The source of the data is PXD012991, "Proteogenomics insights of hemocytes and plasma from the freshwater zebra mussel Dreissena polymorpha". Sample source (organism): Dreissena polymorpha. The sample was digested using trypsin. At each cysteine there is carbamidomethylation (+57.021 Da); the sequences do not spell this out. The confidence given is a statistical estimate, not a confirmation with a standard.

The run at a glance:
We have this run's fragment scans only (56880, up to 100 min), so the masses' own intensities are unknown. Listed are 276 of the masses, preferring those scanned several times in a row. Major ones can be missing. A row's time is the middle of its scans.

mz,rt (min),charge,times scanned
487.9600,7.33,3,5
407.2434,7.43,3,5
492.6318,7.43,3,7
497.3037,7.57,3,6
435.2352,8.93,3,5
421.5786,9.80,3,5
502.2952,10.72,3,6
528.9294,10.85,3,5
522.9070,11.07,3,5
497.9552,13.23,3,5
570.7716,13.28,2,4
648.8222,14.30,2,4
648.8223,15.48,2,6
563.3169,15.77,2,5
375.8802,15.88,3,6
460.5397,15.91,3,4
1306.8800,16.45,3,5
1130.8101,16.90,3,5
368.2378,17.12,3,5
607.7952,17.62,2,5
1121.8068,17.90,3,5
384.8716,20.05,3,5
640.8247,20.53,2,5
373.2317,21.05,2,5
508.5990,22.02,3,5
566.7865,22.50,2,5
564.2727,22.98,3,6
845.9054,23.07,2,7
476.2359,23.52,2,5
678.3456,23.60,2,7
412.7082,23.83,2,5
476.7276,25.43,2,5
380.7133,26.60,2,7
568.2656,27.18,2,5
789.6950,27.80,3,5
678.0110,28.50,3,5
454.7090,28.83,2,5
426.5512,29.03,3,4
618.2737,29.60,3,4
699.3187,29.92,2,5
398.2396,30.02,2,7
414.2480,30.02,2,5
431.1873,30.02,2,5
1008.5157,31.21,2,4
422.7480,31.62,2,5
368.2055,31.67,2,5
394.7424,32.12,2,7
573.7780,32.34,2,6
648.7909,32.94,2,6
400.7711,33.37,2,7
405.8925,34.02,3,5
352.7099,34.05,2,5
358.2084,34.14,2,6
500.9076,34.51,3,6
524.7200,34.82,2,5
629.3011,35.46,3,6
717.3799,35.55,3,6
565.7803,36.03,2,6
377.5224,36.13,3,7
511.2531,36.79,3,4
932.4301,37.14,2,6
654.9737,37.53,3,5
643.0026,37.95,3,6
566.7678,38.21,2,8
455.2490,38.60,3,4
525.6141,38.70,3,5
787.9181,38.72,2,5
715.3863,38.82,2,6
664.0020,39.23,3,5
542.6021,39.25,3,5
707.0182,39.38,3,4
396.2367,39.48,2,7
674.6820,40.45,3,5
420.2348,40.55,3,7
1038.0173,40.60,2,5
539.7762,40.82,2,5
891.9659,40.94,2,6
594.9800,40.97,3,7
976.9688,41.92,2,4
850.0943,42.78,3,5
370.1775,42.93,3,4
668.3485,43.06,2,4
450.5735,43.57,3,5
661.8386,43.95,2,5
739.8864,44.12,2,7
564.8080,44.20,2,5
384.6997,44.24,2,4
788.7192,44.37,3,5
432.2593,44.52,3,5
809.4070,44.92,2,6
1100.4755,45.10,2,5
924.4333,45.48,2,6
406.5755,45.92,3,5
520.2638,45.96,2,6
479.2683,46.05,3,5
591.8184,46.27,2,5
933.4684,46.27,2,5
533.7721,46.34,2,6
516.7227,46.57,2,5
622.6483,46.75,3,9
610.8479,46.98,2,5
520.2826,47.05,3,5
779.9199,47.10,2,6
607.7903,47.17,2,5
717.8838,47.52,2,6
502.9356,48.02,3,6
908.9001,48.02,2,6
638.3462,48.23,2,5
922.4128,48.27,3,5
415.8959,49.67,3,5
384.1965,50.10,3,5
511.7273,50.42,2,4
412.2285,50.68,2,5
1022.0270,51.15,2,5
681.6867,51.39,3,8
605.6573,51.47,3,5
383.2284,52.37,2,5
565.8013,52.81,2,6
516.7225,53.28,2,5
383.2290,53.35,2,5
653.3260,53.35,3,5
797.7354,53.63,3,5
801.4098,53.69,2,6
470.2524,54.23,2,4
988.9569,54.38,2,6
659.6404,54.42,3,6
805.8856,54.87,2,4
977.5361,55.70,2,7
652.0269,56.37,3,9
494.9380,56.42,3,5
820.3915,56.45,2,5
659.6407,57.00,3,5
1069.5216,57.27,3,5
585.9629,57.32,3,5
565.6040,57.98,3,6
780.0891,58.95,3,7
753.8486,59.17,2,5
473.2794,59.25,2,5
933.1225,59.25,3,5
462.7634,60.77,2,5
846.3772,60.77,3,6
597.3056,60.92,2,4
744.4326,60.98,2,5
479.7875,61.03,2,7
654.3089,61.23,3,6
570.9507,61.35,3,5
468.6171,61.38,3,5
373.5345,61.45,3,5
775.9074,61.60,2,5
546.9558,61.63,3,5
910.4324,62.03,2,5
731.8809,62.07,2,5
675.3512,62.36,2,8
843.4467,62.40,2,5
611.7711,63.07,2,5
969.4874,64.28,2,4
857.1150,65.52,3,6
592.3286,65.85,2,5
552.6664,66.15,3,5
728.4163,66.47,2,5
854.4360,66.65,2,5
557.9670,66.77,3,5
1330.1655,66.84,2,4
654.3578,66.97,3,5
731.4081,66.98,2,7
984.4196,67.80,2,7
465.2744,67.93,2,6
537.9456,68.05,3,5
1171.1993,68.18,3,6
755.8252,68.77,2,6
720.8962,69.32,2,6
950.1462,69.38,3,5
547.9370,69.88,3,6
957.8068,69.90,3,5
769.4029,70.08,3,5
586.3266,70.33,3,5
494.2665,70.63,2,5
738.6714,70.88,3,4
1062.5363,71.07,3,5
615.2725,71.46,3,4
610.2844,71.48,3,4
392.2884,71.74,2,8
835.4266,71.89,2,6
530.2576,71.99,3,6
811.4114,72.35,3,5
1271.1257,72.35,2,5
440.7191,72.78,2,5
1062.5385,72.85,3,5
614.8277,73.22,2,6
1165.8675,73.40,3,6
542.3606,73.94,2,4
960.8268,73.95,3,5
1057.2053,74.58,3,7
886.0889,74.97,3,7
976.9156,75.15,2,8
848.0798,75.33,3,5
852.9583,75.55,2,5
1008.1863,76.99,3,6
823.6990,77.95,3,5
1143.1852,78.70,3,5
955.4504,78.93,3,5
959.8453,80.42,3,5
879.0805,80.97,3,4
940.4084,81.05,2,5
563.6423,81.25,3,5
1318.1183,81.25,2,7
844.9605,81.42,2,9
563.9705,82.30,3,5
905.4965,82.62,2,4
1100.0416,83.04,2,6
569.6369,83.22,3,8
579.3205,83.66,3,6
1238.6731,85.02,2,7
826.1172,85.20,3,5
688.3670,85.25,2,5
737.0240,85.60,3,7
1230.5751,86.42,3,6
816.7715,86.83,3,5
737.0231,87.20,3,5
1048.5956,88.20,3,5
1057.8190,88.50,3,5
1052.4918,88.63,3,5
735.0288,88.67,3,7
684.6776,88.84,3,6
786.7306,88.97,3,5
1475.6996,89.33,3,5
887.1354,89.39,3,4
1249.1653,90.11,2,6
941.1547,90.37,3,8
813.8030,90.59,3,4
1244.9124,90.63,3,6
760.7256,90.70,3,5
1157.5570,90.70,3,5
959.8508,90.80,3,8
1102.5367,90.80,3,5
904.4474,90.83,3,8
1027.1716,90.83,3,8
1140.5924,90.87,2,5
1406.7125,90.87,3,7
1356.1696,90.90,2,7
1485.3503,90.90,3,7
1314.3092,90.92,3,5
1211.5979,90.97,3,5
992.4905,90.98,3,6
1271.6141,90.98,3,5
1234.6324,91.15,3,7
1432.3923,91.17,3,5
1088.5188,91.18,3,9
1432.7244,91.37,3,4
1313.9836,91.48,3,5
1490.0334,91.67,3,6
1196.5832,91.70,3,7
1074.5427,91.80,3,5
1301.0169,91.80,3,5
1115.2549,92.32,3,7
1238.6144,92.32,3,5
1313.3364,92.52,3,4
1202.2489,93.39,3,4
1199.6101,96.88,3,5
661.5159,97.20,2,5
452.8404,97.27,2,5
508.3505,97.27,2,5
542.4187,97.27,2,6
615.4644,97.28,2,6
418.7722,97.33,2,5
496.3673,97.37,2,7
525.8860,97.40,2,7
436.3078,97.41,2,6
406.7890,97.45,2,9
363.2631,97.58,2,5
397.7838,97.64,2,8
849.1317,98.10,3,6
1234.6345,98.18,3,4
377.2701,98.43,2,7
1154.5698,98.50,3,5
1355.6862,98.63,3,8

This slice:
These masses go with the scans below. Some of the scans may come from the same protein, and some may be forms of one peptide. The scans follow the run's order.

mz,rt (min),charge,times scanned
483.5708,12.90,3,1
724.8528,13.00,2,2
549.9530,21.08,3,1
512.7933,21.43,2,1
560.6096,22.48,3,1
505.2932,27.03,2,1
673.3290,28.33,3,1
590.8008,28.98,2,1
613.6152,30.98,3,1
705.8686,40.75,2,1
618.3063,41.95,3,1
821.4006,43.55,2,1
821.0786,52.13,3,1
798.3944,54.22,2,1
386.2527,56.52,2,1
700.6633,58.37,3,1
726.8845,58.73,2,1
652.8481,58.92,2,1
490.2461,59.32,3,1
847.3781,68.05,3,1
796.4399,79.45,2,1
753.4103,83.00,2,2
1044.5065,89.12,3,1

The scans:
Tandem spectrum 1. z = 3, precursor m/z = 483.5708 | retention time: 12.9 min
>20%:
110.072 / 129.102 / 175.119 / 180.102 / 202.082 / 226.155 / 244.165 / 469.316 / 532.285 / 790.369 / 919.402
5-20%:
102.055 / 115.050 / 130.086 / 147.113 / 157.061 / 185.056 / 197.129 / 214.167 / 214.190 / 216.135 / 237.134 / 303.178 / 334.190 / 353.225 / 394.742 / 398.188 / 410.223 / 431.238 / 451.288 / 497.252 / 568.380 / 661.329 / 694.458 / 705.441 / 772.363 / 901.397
Marked peaks:
y1 +R: 175.119
y2 +Q: 303.178
y3 +Q: 431.238
y4 +T: 532.285
y5 +E: 661.329
y6 +E: 790.369
y7 +E: 919.402
b2 +SN: 202.082
y6-H2O: 772.363
y7-H2O: 901.397
b2-NH3: 185.056
imm(E): 102.055
Candidates, best first:
1. SNLSKEEETQQR (almost certain, 99%)
Looks chimeric with: LM[Oxidation]HVPKPK [z=2] - y1 147.113, y2 244.165, b3 398.188, y4 469.316, b4 497.252, y5 568.380, y6 705.441

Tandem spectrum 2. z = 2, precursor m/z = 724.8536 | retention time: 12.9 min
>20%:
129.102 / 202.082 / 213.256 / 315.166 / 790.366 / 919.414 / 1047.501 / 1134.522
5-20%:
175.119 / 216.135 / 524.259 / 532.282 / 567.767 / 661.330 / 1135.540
Same neutral mass as scan 1, at another charge and at about the same time. The peaks in common include scan 1's b2, y1, y4, y5, y6 and y7.
Marked peaks:
y1 +R: 175.119
y4 +TQQ: 532.282
y5 +E: 661.330
y6 +E: 790.366
y7 +E: 919.414
y8 +K: 1047.501
y8^2: 524.259
y9 +S: 1134.522
y9^2: 567.767
b2 +SN: 202.082
b3 +L: 315.166
internal-SK: 216.135
Candidates, best first:
1. SNLSKEEETQQR (almost certain, 99%)

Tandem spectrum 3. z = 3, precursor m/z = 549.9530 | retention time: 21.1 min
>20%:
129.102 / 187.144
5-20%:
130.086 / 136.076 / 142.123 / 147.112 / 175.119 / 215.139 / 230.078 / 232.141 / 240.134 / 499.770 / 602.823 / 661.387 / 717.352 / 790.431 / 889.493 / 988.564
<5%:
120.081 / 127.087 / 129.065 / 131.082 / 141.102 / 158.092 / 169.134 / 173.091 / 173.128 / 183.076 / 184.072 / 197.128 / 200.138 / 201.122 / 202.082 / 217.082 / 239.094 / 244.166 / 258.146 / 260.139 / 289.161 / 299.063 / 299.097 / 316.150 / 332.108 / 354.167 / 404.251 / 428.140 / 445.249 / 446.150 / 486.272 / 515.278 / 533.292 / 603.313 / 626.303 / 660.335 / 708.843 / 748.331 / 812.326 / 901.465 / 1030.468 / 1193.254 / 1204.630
Marked peaks:
y1 +K: 147.112
y3 +KE: 404.251
y4 +E: 533.292
y5 +K: 661.387
y6 +E: 790.431
y7 +V: 889.493
y7^2: 445.249
y8 +V: 988.564
y10 +SE: 1204.630
y10^2: 602.823
y11^2 +D: 660.335
y12^2 +N: 717.352
b2 +TI: 215.139
y1-H2O: 129.102
y1-NH3: 130.086
y2-H2O: 258.146
y4-H2O: 515.278
y8-NH3^2: 486.272
y12-NH3^2: 708.843
b2-H2O: 197.128
a2: 187.144
internal-ND-CO: 202.082
internal-SE: 217.082
internal-ND: 230.078
internal-SEV: 316.150
internal-DSE: 332.108
internal-NDSE: 446.150
Candidates, best first:
1. TINDSEVVEKEKEK (almost certain, 99%)

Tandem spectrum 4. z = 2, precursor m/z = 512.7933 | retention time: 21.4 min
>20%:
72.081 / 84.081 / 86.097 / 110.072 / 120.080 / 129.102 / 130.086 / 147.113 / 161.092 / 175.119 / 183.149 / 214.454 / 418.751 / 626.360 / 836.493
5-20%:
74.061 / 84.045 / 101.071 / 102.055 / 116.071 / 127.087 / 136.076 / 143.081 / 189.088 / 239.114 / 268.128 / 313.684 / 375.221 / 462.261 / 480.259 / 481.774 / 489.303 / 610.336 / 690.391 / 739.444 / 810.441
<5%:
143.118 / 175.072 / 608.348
Marked peaks:
y1 +K: 147.113
y4 +TQL: 489.303
y5 +H: 626.360
y5^2: 313.684
y6 +I: 739.444
y7 +P: 836.493
y7^2: 418.751
y8^2 +S: 462.261
b2 +TS: 189.088
y1-H2O: 129.102
y1-NH3: 130.086
y5-H2O: 608.348
b3-H2O: 268.128
a1: 74.061
a2: 161.092
internal-HT: 239.114
internal-PIHTQL: 690.391
imm(Q-NH3): 84.045
imm(K-NH3): 84.081
imm(L/I): 86.097
imm(Q): 101.071
imm(H): 110.072
Candidates, best first:
1. TSPIHTQLK (almost certain, 99%)

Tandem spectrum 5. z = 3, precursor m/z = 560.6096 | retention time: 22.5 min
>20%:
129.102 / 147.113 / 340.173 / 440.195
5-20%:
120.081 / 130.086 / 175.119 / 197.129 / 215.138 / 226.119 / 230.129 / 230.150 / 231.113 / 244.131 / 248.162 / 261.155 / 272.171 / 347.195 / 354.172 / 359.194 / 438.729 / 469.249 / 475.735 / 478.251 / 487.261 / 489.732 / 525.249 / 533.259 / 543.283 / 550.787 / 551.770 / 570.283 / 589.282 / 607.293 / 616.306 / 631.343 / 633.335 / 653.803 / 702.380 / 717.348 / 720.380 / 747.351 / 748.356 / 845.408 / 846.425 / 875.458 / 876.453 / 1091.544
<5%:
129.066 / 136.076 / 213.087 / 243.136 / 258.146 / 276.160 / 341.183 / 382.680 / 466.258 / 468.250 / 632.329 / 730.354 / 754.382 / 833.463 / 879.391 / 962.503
Marked peaks:
y1 +K: 147.113
y2 +N: 261.155
y6: 631.343
y7 +A: 702.380
b4: 570.283
b5^2 +H: 354.172
b6^2 +G: 382.680
b7 +D: 879.391
b7^2: 440.195
b8^2 +V: 489.732
b9^2 +A: 525.249
b11^2 +AG: 589.282
b12^2 +E: 653.803
y1-H2O: 129.102
y1-NH3: 130.086
y2-NH3: 244.131
y4-H2O^2: 243.136
y5-NH3: 543.283
y10-H2O^2: 478.251
b2-H2O: 276.160
b10-H2O^2: 551.770
imm(F): 120.081
Candidates, best first:
1. HREFHGDVAAGELNK (highly likely, 90%)
Looks chimeric with: KTETKEEIIETETK [z=3] - b2 230.150, y2 248.162, b3 359.194, y5 607.293, y6 720.380, y7 833.463, b7 846.425, y8 962.503, y9 1091.544

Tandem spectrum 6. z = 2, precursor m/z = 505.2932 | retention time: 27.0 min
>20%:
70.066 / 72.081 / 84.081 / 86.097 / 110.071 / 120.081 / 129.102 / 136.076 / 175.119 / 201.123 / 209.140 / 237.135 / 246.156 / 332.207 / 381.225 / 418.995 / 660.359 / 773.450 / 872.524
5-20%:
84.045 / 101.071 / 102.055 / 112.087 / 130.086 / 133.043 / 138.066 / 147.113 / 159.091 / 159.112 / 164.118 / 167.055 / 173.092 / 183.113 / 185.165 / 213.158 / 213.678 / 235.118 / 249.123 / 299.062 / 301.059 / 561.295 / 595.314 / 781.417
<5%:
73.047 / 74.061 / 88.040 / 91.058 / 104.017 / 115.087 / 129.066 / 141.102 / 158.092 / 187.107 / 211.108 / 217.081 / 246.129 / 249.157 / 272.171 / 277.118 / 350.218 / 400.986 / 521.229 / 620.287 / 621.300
Marked peaks:
y1 +R: 175.119
y2 +A: 246.156
y5 +VTD: 561.295
y6 +V: 660.359
y7 +L: 773.450
y8 +V: 872.524
b2 +HV: 237.135
b3 +L: 350.218
y1-NH3: 158.092
b3-H2O: 332.207
a2: 209.140
internal-VT-H2O: 183.113
internal-VL-CO: 185.165
internal-VT: 201.123
internal-VL: 213.158
internal-TD: 217.081
imm(V): 72.081
imm(T): 74.061
imm(L/I): 86.097
imm(D): 88.040
imm(H): 110.071
imm(R-NH3): 112.087
Candidates, best first:
1. HVLVVTDAR (almost certain, 99%)

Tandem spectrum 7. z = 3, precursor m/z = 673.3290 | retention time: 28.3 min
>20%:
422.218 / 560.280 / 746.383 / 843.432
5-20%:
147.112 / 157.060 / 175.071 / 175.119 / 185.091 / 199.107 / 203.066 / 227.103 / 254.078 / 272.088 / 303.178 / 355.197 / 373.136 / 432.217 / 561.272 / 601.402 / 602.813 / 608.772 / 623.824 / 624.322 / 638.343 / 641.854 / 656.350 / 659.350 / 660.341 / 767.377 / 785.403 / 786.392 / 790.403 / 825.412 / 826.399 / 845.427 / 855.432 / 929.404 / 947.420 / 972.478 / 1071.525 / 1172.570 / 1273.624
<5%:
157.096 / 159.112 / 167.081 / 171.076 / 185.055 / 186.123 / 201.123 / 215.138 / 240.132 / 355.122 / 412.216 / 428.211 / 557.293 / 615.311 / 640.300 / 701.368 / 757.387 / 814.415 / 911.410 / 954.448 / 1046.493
Marked peaks:
y1 +R: 175.119
y2 +Q: 303.178
y3 +E: 432.217
y4 +Q: 560.280
y5 +V: 659.350
y6 +S: 746.383
y7 +P: 843.432
y7^2: 422.218
y8 +E: 972.478
y9 +V: 1071.525
y10 +T: 1172.570
y11 +T: 1273.624
y12^2 +K: 701.368
y14^2 +PE: 814.415
b2 +DS: 203.066
b9: 947.420
b10 +V: 1046.493
y7-H2O: 825.412
y7-NH3: 826.399
y8-H2O: 954.448
y13-NH3^2: 757.387
b2-H2O: 185.055
b3-H2O: 272.088
b4-H2O: 373.136
b9-H2O: 929.404
a2: 175.071
internal-PS-CO: 157.096
internal-PS-H2O: 167.081
internal-PS: 185.091
internal-TP: 199.107
internal-TV: 201.123
internal-PE: 227.103
internal-PEK: 355.197
internal-PSVQ: 412.216
internal-PEKTT: 557.293
Candidates, best first:
1. DSSTPEKTTVEPSVQEQR (almost certain, 99%)

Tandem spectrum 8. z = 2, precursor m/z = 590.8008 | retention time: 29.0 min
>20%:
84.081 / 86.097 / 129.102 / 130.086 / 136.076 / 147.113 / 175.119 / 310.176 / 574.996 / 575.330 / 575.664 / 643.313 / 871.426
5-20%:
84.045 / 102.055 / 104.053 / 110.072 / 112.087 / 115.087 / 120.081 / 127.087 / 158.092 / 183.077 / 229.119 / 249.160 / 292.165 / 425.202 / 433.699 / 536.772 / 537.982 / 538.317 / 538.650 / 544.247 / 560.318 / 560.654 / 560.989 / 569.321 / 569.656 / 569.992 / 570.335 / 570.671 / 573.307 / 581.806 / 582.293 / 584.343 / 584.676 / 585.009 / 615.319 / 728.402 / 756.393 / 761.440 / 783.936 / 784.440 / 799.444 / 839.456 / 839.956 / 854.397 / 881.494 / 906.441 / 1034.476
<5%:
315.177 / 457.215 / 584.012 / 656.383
Marked peaks:
y1 +K: 147.113
y2 +Y: 310.176
y3 +D: 425.202
b4: 457.215
b5 +S: 544.247
b6 +V: 643.313
b7 +L: 756.393
b8 +D: 871.426
y1-H2O: 129.102
y1-NH3: 130.086
y2-H2O: 292.165
b8-NH3: 854.397
a3: 315.177
a6: 615.319
a7: 728.402
p-NH3^2: 582.293
internal-LD: 229.119
imm(E-H2O): 84.045
imm(K-NH3): 84.081
imm(L/I): 86.097
imm(E): 102.055
imm(R-NH3): 112.087
imm(Y): 136.076
Candidates, best first:
1. RGENSVLDYK (almost certain, 99%)

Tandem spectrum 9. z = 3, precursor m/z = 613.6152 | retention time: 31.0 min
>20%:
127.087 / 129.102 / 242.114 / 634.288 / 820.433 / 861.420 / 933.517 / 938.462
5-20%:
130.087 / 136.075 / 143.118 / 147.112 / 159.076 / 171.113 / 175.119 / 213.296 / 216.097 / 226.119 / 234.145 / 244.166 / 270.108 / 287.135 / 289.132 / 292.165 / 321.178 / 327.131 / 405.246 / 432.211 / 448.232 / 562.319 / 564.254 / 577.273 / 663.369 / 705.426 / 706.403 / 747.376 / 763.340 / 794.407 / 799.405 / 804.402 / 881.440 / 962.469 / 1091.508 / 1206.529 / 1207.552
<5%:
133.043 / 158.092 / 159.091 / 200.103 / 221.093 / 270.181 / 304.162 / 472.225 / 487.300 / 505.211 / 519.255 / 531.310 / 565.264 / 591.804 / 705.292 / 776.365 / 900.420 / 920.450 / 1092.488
Marked peaks:
y1 +R: 175.119
y3 +SW: 448.232
y4 +E: 577.273
y5 +G: 634.288
y6 +L: 747.376
y7 +G: 804.402
y8 +G: 861.420
y9 +T: 962.469
y10 +E: 1091.508
y11 +D: 1206.529
b4: 505.211
y1-NH3: 158.092
internal-TGG: 216.097
imm(C(cam)): 133.043
imm(W): 159.091
Candidates, best first:
1. KTDCKDETGGLGESWR (almost certain, 99%)
Looks chimeric with: YKIDAFSRPK [z=2] - y1 147.112, y2 244.166, b2 292.165, b3 405.246, y4 487.300, y7 820.433, y8 933.517

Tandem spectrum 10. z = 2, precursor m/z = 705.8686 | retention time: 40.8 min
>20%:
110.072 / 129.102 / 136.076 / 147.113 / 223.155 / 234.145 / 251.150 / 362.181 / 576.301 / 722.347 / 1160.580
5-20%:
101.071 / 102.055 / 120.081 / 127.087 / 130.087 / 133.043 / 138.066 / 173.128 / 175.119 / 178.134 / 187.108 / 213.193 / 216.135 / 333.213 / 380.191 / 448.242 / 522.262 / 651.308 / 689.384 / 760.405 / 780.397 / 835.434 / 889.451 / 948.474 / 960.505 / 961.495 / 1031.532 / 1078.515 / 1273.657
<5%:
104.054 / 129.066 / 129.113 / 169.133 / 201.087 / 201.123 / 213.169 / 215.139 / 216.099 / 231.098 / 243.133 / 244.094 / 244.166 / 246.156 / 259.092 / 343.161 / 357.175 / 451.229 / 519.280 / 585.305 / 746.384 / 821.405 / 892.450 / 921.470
Marked peaks:
y1 +K: 147.113
y2 +S: 234.145
y3 +V: 333.213
y4 +D: 448.242
y5 +A: 519.280
y6 +G: 576.301
y7 +L: 689.384
y9 +EA: 889.451
y10 +A: 960.505
y11 +A: 1031.532
y12 +E: 1160.580
y13 +L: 1273.657
b2 +HL: 251.150
b3 +E: 380.191
b4 +A: 451.229
b5 +A: 522.262
b6 +E: 651.308
b7 +A: 722.347
b8 +L: 835.434
b9 +G: 892.450
b11 +AD: 1078.515
y1-H2O: 129.102
y1-NH3: 130.087
y2-H2O: 216.135
b3-H2O: 362.181
a2: 223.155
internal-GA-CO: 101.071
internal-GA: 129.066
internal-VS: 187.108
internal-EA: 201.087
internal-LE-CO: 215.139
internal-LE: 243.133
internal-GAD: 244.094
internal-AAEA: 343.161
internal-LGAD: 357.175
imm(E): 102.055
imm(H): 110.072
Candidates, best first:
1. HLEAAEALGADVSK (almost certain, 99%)

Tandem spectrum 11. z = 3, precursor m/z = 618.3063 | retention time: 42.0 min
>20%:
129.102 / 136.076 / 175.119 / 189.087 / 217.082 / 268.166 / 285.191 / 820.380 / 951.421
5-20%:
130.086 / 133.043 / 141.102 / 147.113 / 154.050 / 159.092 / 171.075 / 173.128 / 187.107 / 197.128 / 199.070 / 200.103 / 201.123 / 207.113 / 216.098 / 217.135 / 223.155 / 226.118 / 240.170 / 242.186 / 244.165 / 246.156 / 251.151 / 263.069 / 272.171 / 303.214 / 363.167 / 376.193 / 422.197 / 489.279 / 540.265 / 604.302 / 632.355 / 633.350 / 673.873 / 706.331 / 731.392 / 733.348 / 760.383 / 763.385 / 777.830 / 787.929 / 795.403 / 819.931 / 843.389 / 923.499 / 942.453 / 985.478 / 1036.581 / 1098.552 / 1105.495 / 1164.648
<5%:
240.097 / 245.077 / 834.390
Marked peaks:
y1 +R: 175.119
y7: 706.331
y8 +H: 843.389
y8^2: 422.197
y9 +V: 942.453
y12^2 +PIL: 633.350
b2 +DE: 245.077
b13^2: 733.348
a2: 217.082
imm(C(cam)): 133.043
Candidates, best first:
1. DEQQSPILVHCSAGVGR (highly likely, 90%)

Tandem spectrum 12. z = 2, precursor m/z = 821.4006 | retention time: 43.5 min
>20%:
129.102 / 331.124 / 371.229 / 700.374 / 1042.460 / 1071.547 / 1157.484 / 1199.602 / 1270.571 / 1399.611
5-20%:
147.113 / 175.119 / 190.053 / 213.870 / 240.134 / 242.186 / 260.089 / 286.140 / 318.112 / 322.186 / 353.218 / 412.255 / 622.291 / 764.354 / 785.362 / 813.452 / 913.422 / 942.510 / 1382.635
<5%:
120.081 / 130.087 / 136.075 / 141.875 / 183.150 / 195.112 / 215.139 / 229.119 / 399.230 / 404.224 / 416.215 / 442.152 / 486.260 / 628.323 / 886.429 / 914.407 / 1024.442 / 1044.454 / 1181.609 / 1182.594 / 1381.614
Marked peaks:
y1 +R: 175.119
y2 +F: 322.186
y5 +GNE: 622.291
y6 +Y: 785.362
y7 +Q: 913.422
y8 +E: 1042.460
y9 +D: 1157.484
y10 +L: 1270.571
y11 +E: 1399.611
y12^2 +K: 764.354
b2 +IK: 242.186
b3 +E: 371.229
y8-H2O: 1024.442
y11-H2O: 1381.614
b3-H2O: 353.218
internal-LD: 229.119
imm(F): 120.081
imm(Y): 136.075
Candidates, best first:
1. IKELDEQYGNEFR isolated at M+1 (almost certain, 99%)

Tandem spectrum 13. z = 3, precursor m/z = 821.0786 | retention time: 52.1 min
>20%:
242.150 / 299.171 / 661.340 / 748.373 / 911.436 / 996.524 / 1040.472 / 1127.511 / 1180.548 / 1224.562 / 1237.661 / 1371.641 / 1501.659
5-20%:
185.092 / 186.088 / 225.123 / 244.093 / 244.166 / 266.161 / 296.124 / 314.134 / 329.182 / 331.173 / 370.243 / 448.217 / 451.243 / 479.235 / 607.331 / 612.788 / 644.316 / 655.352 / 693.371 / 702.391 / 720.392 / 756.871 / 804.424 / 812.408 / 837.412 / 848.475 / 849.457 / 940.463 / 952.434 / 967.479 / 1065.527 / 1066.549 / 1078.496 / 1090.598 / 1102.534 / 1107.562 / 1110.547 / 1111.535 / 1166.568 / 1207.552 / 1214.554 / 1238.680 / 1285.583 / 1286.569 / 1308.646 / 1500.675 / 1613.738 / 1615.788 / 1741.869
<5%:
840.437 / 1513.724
Marked peaks:
y5: 661.340
y5^2: 331.173
y6 +S: 748.373
y7 +Y: 911.436
y8 +E: 1040.472
y9 +S: 1127.511
y10 +P: 1224.562
y10^2: 612.788
y11 +F: 1371.641
y12 +E: 1500.675
y13 +I: 1613.738
y14 +K: 1741.869
y19^2: 1110.547
b2 +IQ: 242.150
b3 +G: 299.171
b8: 848.475
b10 +IE: 1090.598
b11 +F: 1237.661
y5-NH3: 644.316
y10-NH3: 1207.552
b2-NH3: 225.123
b17-H2O^2: 940.463
internal-PS: 185.092
internal-QG: 186.088
internal-HK: 266.161
internal-PSE-H2O: 296.124
internal-PSE: 314.134
internal-GQHK: 451.243
Candidates, best first:
1. IQGVGQHKIEFPSEYSPNRFQ (almost certain, 99%)

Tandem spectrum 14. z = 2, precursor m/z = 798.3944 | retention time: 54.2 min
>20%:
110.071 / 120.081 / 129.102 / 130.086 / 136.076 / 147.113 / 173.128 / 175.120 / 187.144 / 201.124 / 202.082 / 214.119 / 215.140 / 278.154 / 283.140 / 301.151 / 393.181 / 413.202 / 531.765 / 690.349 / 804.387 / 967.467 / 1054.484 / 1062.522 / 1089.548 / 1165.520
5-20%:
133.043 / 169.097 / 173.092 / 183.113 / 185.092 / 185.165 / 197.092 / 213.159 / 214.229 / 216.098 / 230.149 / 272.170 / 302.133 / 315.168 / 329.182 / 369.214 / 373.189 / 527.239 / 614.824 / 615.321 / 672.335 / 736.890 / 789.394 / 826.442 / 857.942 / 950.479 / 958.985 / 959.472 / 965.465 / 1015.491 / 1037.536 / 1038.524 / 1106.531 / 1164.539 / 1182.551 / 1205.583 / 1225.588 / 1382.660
Marked peaks:
y1 +K: 147.113
y2 +M: 278.154
y3 +D: 393.181
y6 +PSL: 690.349
y7 +N: 804.387
y8 +Y: 967.467
y9 +S: 1054.484
y10 +Q: 1182.551
y12 +SL: 1382.660
b2 +VN: 214.119
b3 +S: 301.151
y1-H2O: 129.102
y1-NH3: 130.086
y6-H2O: 672.335
y10-H2O: 1164.539
y10-NH3: 1165.520
b2-NH3: 197.092
b3-H2O: 283.140
p-H2O^2: 789.394
internal-SL-CO: 173.128
internal-SL-H2O: 183.113
internal-PS: 185.092
internal-SL: 201.124
internal-NS: 202.082
internal-QS: 216.098
internal-NSL: 315.168
internal-SLQ: 329.182
internal-PSLD: 413.202
imm(Y): 136.076
Candidates, best first:
1. VNSLQSYNPSLDMK (almost certain, 99%)

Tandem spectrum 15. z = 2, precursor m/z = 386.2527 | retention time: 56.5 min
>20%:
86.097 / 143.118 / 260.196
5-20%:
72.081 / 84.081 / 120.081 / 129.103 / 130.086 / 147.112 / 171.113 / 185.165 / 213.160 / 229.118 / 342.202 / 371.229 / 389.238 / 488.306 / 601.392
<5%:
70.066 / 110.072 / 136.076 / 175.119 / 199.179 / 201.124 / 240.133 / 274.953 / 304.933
Marked peaks:
y1 +K: 147.112
y2 +L: 260.196
y3 +E: 389.238
y4 +V: 488.306
y5 +L: 601.392
b2 +GL: 171.113
y1-H2O: 129.103
y1-NH3: 130.086
y3-H2O: 371.229
a2: 143.118
internal-LV-CO: 185.165
internal-VE-CO: 201.124
internal-LV: 213.160
internal-VE: 229.118
internal-LVE: 342.202
imm(V): 72.081
imm(K-NH3): 84.081
imm(L/I): 86.097
Candidates, best first:
1. GLLVELK (highly likely, 90%)

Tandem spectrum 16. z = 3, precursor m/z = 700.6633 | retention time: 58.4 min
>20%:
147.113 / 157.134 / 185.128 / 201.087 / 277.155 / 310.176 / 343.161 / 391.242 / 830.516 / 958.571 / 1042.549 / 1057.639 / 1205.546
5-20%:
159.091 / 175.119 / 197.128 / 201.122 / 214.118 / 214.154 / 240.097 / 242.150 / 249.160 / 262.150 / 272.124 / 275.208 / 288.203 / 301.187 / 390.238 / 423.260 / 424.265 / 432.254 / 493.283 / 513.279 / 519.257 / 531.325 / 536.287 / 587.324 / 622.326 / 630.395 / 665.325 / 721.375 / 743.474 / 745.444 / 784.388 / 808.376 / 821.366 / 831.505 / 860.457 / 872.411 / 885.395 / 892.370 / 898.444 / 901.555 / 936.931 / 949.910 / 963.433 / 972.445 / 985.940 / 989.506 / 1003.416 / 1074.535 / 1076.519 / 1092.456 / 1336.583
Marked peaks:
y1 +K: 147.113
y2 +K: 275.208
y8: 860.457
y9 +E: 989.506
b2 +QL: 242.150
b9-H2O: 1092.456
a2: 214.154
imm(W): 159.091
Candidates, best first:
1. QLYEGFENEEDGGLGWKK isolated at M+1 (highly likely, 85%)

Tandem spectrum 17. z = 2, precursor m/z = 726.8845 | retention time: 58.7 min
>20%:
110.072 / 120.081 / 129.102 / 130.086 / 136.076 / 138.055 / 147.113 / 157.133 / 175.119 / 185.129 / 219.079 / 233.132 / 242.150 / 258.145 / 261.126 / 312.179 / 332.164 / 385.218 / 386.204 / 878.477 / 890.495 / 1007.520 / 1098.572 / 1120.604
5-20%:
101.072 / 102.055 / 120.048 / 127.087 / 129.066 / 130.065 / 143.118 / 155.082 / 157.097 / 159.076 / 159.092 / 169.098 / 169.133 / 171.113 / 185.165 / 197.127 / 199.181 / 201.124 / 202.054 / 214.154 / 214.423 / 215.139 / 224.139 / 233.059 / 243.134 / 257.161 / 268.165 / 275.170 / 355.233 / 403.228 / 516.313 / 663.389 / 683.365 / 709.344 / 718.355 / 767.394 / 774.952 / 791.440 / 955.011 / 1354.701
Marked peaks:
y1 +K: 147.113
y2 +Q: 275.170
y3 +Q: 403.228
y4 +L: 516.313
y5 +F: 663.389
y6 +Q: 791.440
y7 +S: 878.477
y8 +E: 1007.520
y9 +L: 1120.604
b2 +IA: 185.129
b3 +M[Oxidation]: 332.164
y1-H2O: 129.102
y1-NH3: 130.086
y2-H2O: 257.161
y2-NH3: 258.145
y3-H2O: 385.218
y3-NH3: 386.204
b3-CH4SO: 268.165
a2: 157.133
imm(Q): 101.072
imm(E): 102.055
imm(F): 120.081
Candidates, best first:
1. IAM[Oxidation]LESQFLQQK isolated at M+1 (almost certain, 99%)

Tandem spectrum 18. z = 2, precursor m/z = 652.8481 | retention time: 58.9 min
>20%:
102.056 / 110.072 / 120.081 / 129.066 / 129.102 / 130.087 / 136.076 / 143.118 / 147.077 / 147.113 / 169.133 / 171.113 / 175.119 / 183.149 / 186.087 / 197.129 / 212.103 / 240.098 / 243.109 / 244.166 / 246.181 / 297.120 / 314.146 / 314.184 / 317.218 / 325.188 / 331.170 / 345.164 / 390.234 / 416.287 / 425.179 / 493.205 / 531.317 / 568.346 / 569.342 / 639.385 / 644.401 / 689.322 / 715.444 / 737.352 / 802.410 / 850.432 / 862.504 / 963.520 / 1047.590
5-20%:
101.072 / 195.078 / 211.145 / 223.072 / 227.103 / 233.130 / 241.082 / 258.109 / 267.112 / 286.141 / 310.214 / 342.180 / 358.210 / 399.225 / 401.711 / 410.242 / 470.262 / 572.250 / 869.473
Marked peaks:
y1 +K: 147.113
y2 +V: 246.181
y4 +GS: 390.234
y7 +TMD: 737.352
y8 +L: 850.432
y9 +L: 963.520
b2 +AG: 129.066
b3 +N: 243.109
b4 +V: 342.180
b6 +LL: 568.346
y1-H2O: 129.102
y1-NH3: 130.087
a2: 101.072
a4: 314.184
Candidates, best first:
1. AGNVLLTMDGSVK (almost certain, 98%)
Looks chimeric with: EQGQFALDVAVK [z=2] - b2 258.109, y3 317.218, y4 416.287, y5 531.317, y6 644.401, y8 862.504, y10 1047.590

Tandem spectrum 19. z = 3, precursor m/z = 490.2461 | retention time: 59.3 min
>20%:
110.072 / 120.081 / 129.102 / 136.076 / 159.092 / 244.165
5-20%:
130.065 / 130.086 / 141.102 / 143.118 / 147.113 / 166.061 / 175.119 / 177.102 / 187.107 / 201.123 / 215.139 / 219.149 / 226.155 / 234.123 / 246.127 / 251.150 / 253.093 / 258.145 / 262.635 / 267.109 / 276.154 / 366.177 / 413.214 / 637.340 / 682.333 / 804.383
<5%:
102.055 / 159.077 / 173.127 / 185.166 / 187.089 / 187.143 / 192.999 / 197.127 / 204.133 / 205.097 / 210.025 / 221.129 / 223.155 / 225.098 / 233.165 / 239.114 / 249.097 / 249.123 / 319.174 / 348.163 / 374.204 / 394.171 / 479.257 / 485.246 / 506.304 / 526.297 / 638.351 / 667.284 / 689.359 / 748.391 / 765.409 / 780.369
Marked peaks:
y1 +K: 147.113
y2 +E: 276.154
y3 +H: 413.214
y4 +I: 526.297
y5 +Y: 689.359
y6 +D: 804.383
b2 +IH: 251.150
b3 +D: 366.177
b4 +L: 479.257
b6 +WD: 780.369
y1-H2O: 129.102
y1-NH3: 130.086
y2-H2O: 258.145
b3-H2O: 348.163
a2: 223.155
imm(E): 102.055
imm(H): 110.072
imm(Y): 136.076
imm(W): 159.092
Candidates, best first:
1. IHDLWDYIHEK (almost certain, 99%)

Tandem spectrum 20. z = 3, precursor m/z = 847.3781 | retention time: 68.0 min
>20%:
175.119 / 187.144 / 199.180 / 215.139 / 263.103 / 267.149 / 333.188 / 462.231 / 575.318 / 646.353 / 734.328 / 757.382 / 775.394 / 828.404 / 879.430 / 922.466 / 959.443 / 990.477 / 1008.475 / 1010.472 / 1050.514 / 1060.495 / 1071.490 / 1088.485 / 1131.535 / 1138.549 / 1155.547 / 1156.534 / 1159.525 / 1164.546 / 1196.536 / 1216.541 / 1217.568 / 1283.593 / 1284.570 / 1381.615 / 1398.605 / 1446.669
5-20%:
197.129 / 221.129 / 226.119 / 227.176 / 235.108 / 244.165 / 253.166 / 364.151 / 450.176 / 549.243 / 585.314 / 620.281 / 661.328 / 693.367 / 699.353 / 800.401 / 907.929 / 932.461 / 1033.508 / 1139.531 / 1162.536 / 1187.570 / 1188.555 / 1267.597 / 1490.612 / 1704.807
Marked peaks:
y1 +R: 175.119
y3 +GT: 333.188
y4 +E: 462.231
y5 +L: 575.318
y6 +A: 646.353
y7 +E: 775.394
y8 +F: 922.466
y9 +Q: 1050.514
y12 +GCN: 1381.615
b4: 585.314
b5 +N: 699.353
b6 +E: 828.404
b7 +M: 959.443
b8 +E: 1088.485
b9 +A: 1159.525
b10 +G: 1216.541
b12 +CN: 1490.612
y7-H2O: 757.382
y9-NH3: 1033.508
b2-NH3: 253.166
a6: 800.401
a8: 1060.495
a10: 1188.555
Candidates, best first:
1. IRWENEMEAGCNQFEALEGTR (almost certain, 99%)

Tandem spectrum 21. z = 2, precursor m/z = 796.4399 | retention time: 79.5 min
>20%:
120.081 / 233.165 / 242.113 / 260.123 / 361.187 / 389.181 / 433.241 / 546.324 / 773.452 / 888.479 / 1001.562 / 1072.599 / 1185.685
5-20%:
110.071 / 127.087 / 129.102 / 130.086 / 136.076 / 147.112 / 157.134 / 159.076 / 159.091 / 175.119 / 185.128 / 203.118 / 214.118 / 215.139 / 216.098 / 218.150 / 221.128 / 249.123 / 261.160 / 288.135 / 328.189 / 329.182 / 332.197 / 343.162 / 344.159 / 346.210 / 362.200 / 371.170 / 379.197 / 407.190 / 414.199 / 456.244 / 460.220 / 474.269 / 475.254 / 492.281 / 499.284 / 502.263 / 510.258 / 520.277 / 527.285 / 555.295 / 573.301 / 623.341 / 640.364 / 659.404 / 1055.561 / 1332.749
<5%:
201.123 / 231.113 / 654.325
Marked peaks:
y1 +K: 147.112
y2 +A: 218.150
y3 +Q: 346.210
y4 +S: 433.241
y5 +I: 546.324
y6 +L: 659.404
y7 +N: 773.452
y8 +D: 888.479
y9 +L: 1001.562
y10 +A: 1072.599
y11 +I: 1185.685
y12 +F: 1332.749
b2 +TG: 159.076
b3 +T: 260.123
b4 +F: 407.190
b5 +I: 520.277
y1-H2O: 129.102
y1-NH3: 130.086
y2-NH3: 201.123
y3-NH3: 329.182
y9-H2O^2: 492.281
b3-H2O: 242.113
b4-H2O: 389.181
b5-H2O: 502.263
b6-H2O: 573.301
a4: 379.197
internal-IA-CO: 157.134
internal-IA: 185.128
internal-SQ: 216.098
internal-TF-CO: 221.128
internal-TF-H2O: 231.113
internal-FI-CO: 233.165
internal-TF: 249.123
internal-FI: 261.160
internal-FIA: 332.197
internal-LDN: 343.162
internal-ALDN: 414.199
internal-LDNL: 456.244
imm(F): 120.081
Candidates, best first:
1. TGTFIALDNLISQAK (almost certain, 99%)

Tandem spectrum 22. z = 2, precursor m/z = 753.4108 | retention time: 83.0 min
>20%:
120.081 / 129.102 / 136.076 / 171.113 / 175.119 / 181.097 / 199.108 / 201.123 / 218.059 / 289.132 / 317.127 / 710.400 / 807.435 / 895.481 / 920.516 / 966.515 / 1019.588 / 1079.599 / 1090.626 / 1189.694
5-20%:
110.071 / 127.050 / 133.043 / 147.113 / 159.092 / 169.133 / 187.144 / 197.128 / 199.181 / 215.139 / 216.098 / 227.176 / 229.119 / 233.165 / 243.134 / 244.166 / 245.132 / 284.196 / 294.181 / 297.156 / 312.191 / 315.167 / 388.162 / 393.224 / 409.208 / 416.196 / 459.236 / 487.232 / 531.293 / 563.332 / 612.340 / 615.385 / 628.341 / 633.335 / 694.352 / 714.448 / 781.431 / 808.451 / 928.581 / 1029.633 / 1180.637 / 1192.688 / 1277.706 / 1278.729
Marked peaks:
y1 +R: 175.119
y5: 694.352
y6 +I: 807.435
y7 +L: 920.516
y8 +V: 1019.588
y9 +A: 1090.626
y10 +V: 1189.694
b2 +CG: 218.059
b3 +V: 317.127
b4 +V: 416.196
b5 +A: 487.232
a1: 133.043
a3: 289.132
a5: 459.236
internal-VA: 171.113
internal-LI-CO: 199.181
internal-EI-CO: 215.139
internal-LI: 227.176
internal-EI: 243.134
internal-AVL: 284.196
imm(Y): 136.076
Candidates, best first:
1. CGVVAVLINEIYR (almost certain, 98%)

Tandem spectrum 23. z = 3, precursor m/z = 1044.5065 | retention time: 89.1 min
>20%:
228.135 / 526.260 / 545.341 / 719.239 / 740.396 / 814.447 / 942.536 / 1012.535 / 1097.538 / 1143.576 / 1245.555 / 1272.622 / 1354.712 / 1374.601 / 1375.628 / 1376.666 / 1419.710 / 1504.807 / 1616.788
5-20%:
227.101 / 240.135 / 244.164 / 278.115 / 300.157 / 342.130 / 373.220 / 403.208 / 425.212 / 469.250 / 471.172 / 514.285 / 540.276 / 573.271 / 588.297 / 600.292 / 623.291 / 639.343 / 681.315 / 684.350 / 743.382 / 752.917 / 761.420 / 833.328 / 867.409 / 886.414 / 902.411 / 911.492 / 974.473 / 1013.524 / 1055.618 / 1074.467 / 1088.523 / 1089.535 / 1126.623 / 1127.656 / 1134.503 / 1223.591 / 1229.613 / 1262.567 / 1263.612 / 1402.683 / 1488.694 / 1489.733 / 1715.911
Marked peaks:
y3 +PMR: 403.208
y4 +H: 540.276
y10: 1245.555
y10^2: 623.291
y11 +E: 1374.601
b3 +ADI: 300.157
b5 +WS: 573.271
b7 +LG: 743.382
Candidates, best first:
1. ADIWSLGITLIEMAQIEPPNHEMHPMR isolated at M+2 (less likely, 35%)
2. ADIWSLGITLIEMAQ[Deamidated]IEPPNHEMHPMR isolated at M+1 (less likely, 35%)
Deamidation and a 13C precursor both add about 1 Da.

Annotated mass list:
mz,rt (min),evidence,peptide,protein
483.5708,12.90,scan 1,SNLSKEEETQQR,Protein kinase domain-containing protein (A0A9D4BTK8)
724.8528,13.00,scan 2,SNLSKEEETQQR,Protein kinase domain-containing protein (A0A9D4BTK8)
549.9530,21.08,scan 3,TINDSEVVEKEKEK,Protein kinase domain-containing protein (A0A9D4BTK8)
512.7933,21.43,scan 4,TSPIHTQLK,"Pyruvate dehydrogenase phosphatase regulatory subunit, mitochondrial (A0A9D4EHQ1)"
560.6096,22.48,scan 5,HREFHGDVAAGELNK,SH2 domain-containing protein (A0A9D4S7Q4)
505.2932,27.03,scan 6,HVLVVTDAR,hydroxyacid-oxoacid transhydrogenase (A0A9D3Z8I2)
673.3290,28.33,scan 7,DSSTPEKTTVEPSVQEQR,Protein kinase domain-containing protein (A0A9D4BTK8)
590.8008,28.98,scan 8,RGENSVLDYK,Signal peptidase complex subunit 3 (A0A9D4KNK7)
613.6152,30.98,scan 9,KTDCKDETGGLGESWR,F-BAR domain-containing protein (A0A9D4N4H7)
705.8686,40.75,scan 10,HLEAAEALGADVSK,hydroxyacid-oxoacid transhydrogenase (A0A9D3Z8I2)
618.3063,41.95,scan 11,DEQQSPILVHCSAGVGR,Uncharacterized protein (A0A9D4ESD2)
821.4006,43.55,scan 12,IKELDEQYGNEFR isolated at M+1,Protein kinase domain-containing protein (A0A9D4BTK8)
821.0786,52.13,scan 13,IQGVGQHKIEFPSEYSPNRFQ,Signal peptidase complex subunit 3 (A0A9D4KNK7)
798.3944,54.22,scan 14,VNSLQSYNPSLDMK,SH2 domain-containing protein (A0A9D4S7Q4)
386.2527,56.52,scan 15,GLLVELK,hydroxyacid-oxoacid transhydrogenase (A0A9D3Z8I2)
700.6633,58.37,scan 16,QLYEGFENEEDGGLGWKK isolated at M+1,"Pyruvate dehydrogenase phosphatase regulatory subunit, mitochondrial (A0A9D4EHQ1)"
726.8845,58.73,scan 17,IAM[Oxidation]LESQFLQQK isolated at M+1,Protein kinase domain-containing protein (A0A9D4BTK8)
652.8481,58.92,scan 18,AGNVLLTMDGSVK,Protein kinase domain-containing protein (A0A9D4BTK8)
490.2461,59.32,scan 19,IHDLWDYIHEK,Uncharacterized protein (A0A9D4ESD2)
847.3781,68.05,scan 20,IRWENEMEAGCNQFEALEGTR,F-BAR domain-containing protein (A0A9D4N4H7)
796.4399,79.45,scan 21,TGTFIALDNLISQAK,Uncharacterized protein (A0A9D4ESD2)
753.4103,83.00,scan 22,CGVVAVLINEIYR,Uncharacterized protein (A0A9D4ESD2)
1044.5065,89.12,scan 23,ADIWSLGITLIEMAQIEPPNHEMHPMR isolated at M+2 (only a guess),"Protein kinase domain-containing protein (A0A9D4BTK8), if the peptide is right"

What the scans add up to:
- Scans 1, 2, 3, 7, 12, 17 and 18: 6 peptides of Protein kinase domain-containing protein (DPMN_067471, A0A9D4BTK8). These scans cover residues 161-173, 359-376, 451-464, 1066-1077, 1132-1143 and 1244-1256 of its 1267 residues. Scan 23 may belong here too.
- Scans 4 and 16: 2 peptides of Pyruvate dehydrogenase phosphatase regulatory subunit, mitochondrial (DPMN_179760, A0A9D4EHQ1). These scans cover residues 133-150 and 488-496 of its 915 residues.
- Scans 5 and 14: 2 peptides of SH2 domain-containing protein (DPMN_017010, A0A9D4S7Q4). These scans cover residues 122-135 and 211-225 of its 423 residues.
- Scans 6, 10 and 15: 3 peptides of hydroxyacid-oxoacid transhydrogenase (DPMN_072414, A0A9D3Z8I2). These scans cover residues 74-82, 379-392 and 408-414 of its 466 residues.
- Scans 8 and 13: 2 peptides of Signal peptidase complex subunit 3 (DPMN_116223, A0A9D4KNK7). These scans cover residues 126-135 and 174-194 of its 194 residues.
- Scans 9 and 20: 2 peptides of F-BAR domain-containing protein (DPMN_011878, A0A9D4N4H7). These scans cover residues 63-78 and 205-225 of its 347 residues.
- Scans 11, 19, 21 and 22: 4 peptides of Uncharacterized protein (DPMN_163532, A0A9D4ESD2). These scans cover residues 535-545, 722-753 and 1025-1037 of its 1075 residues.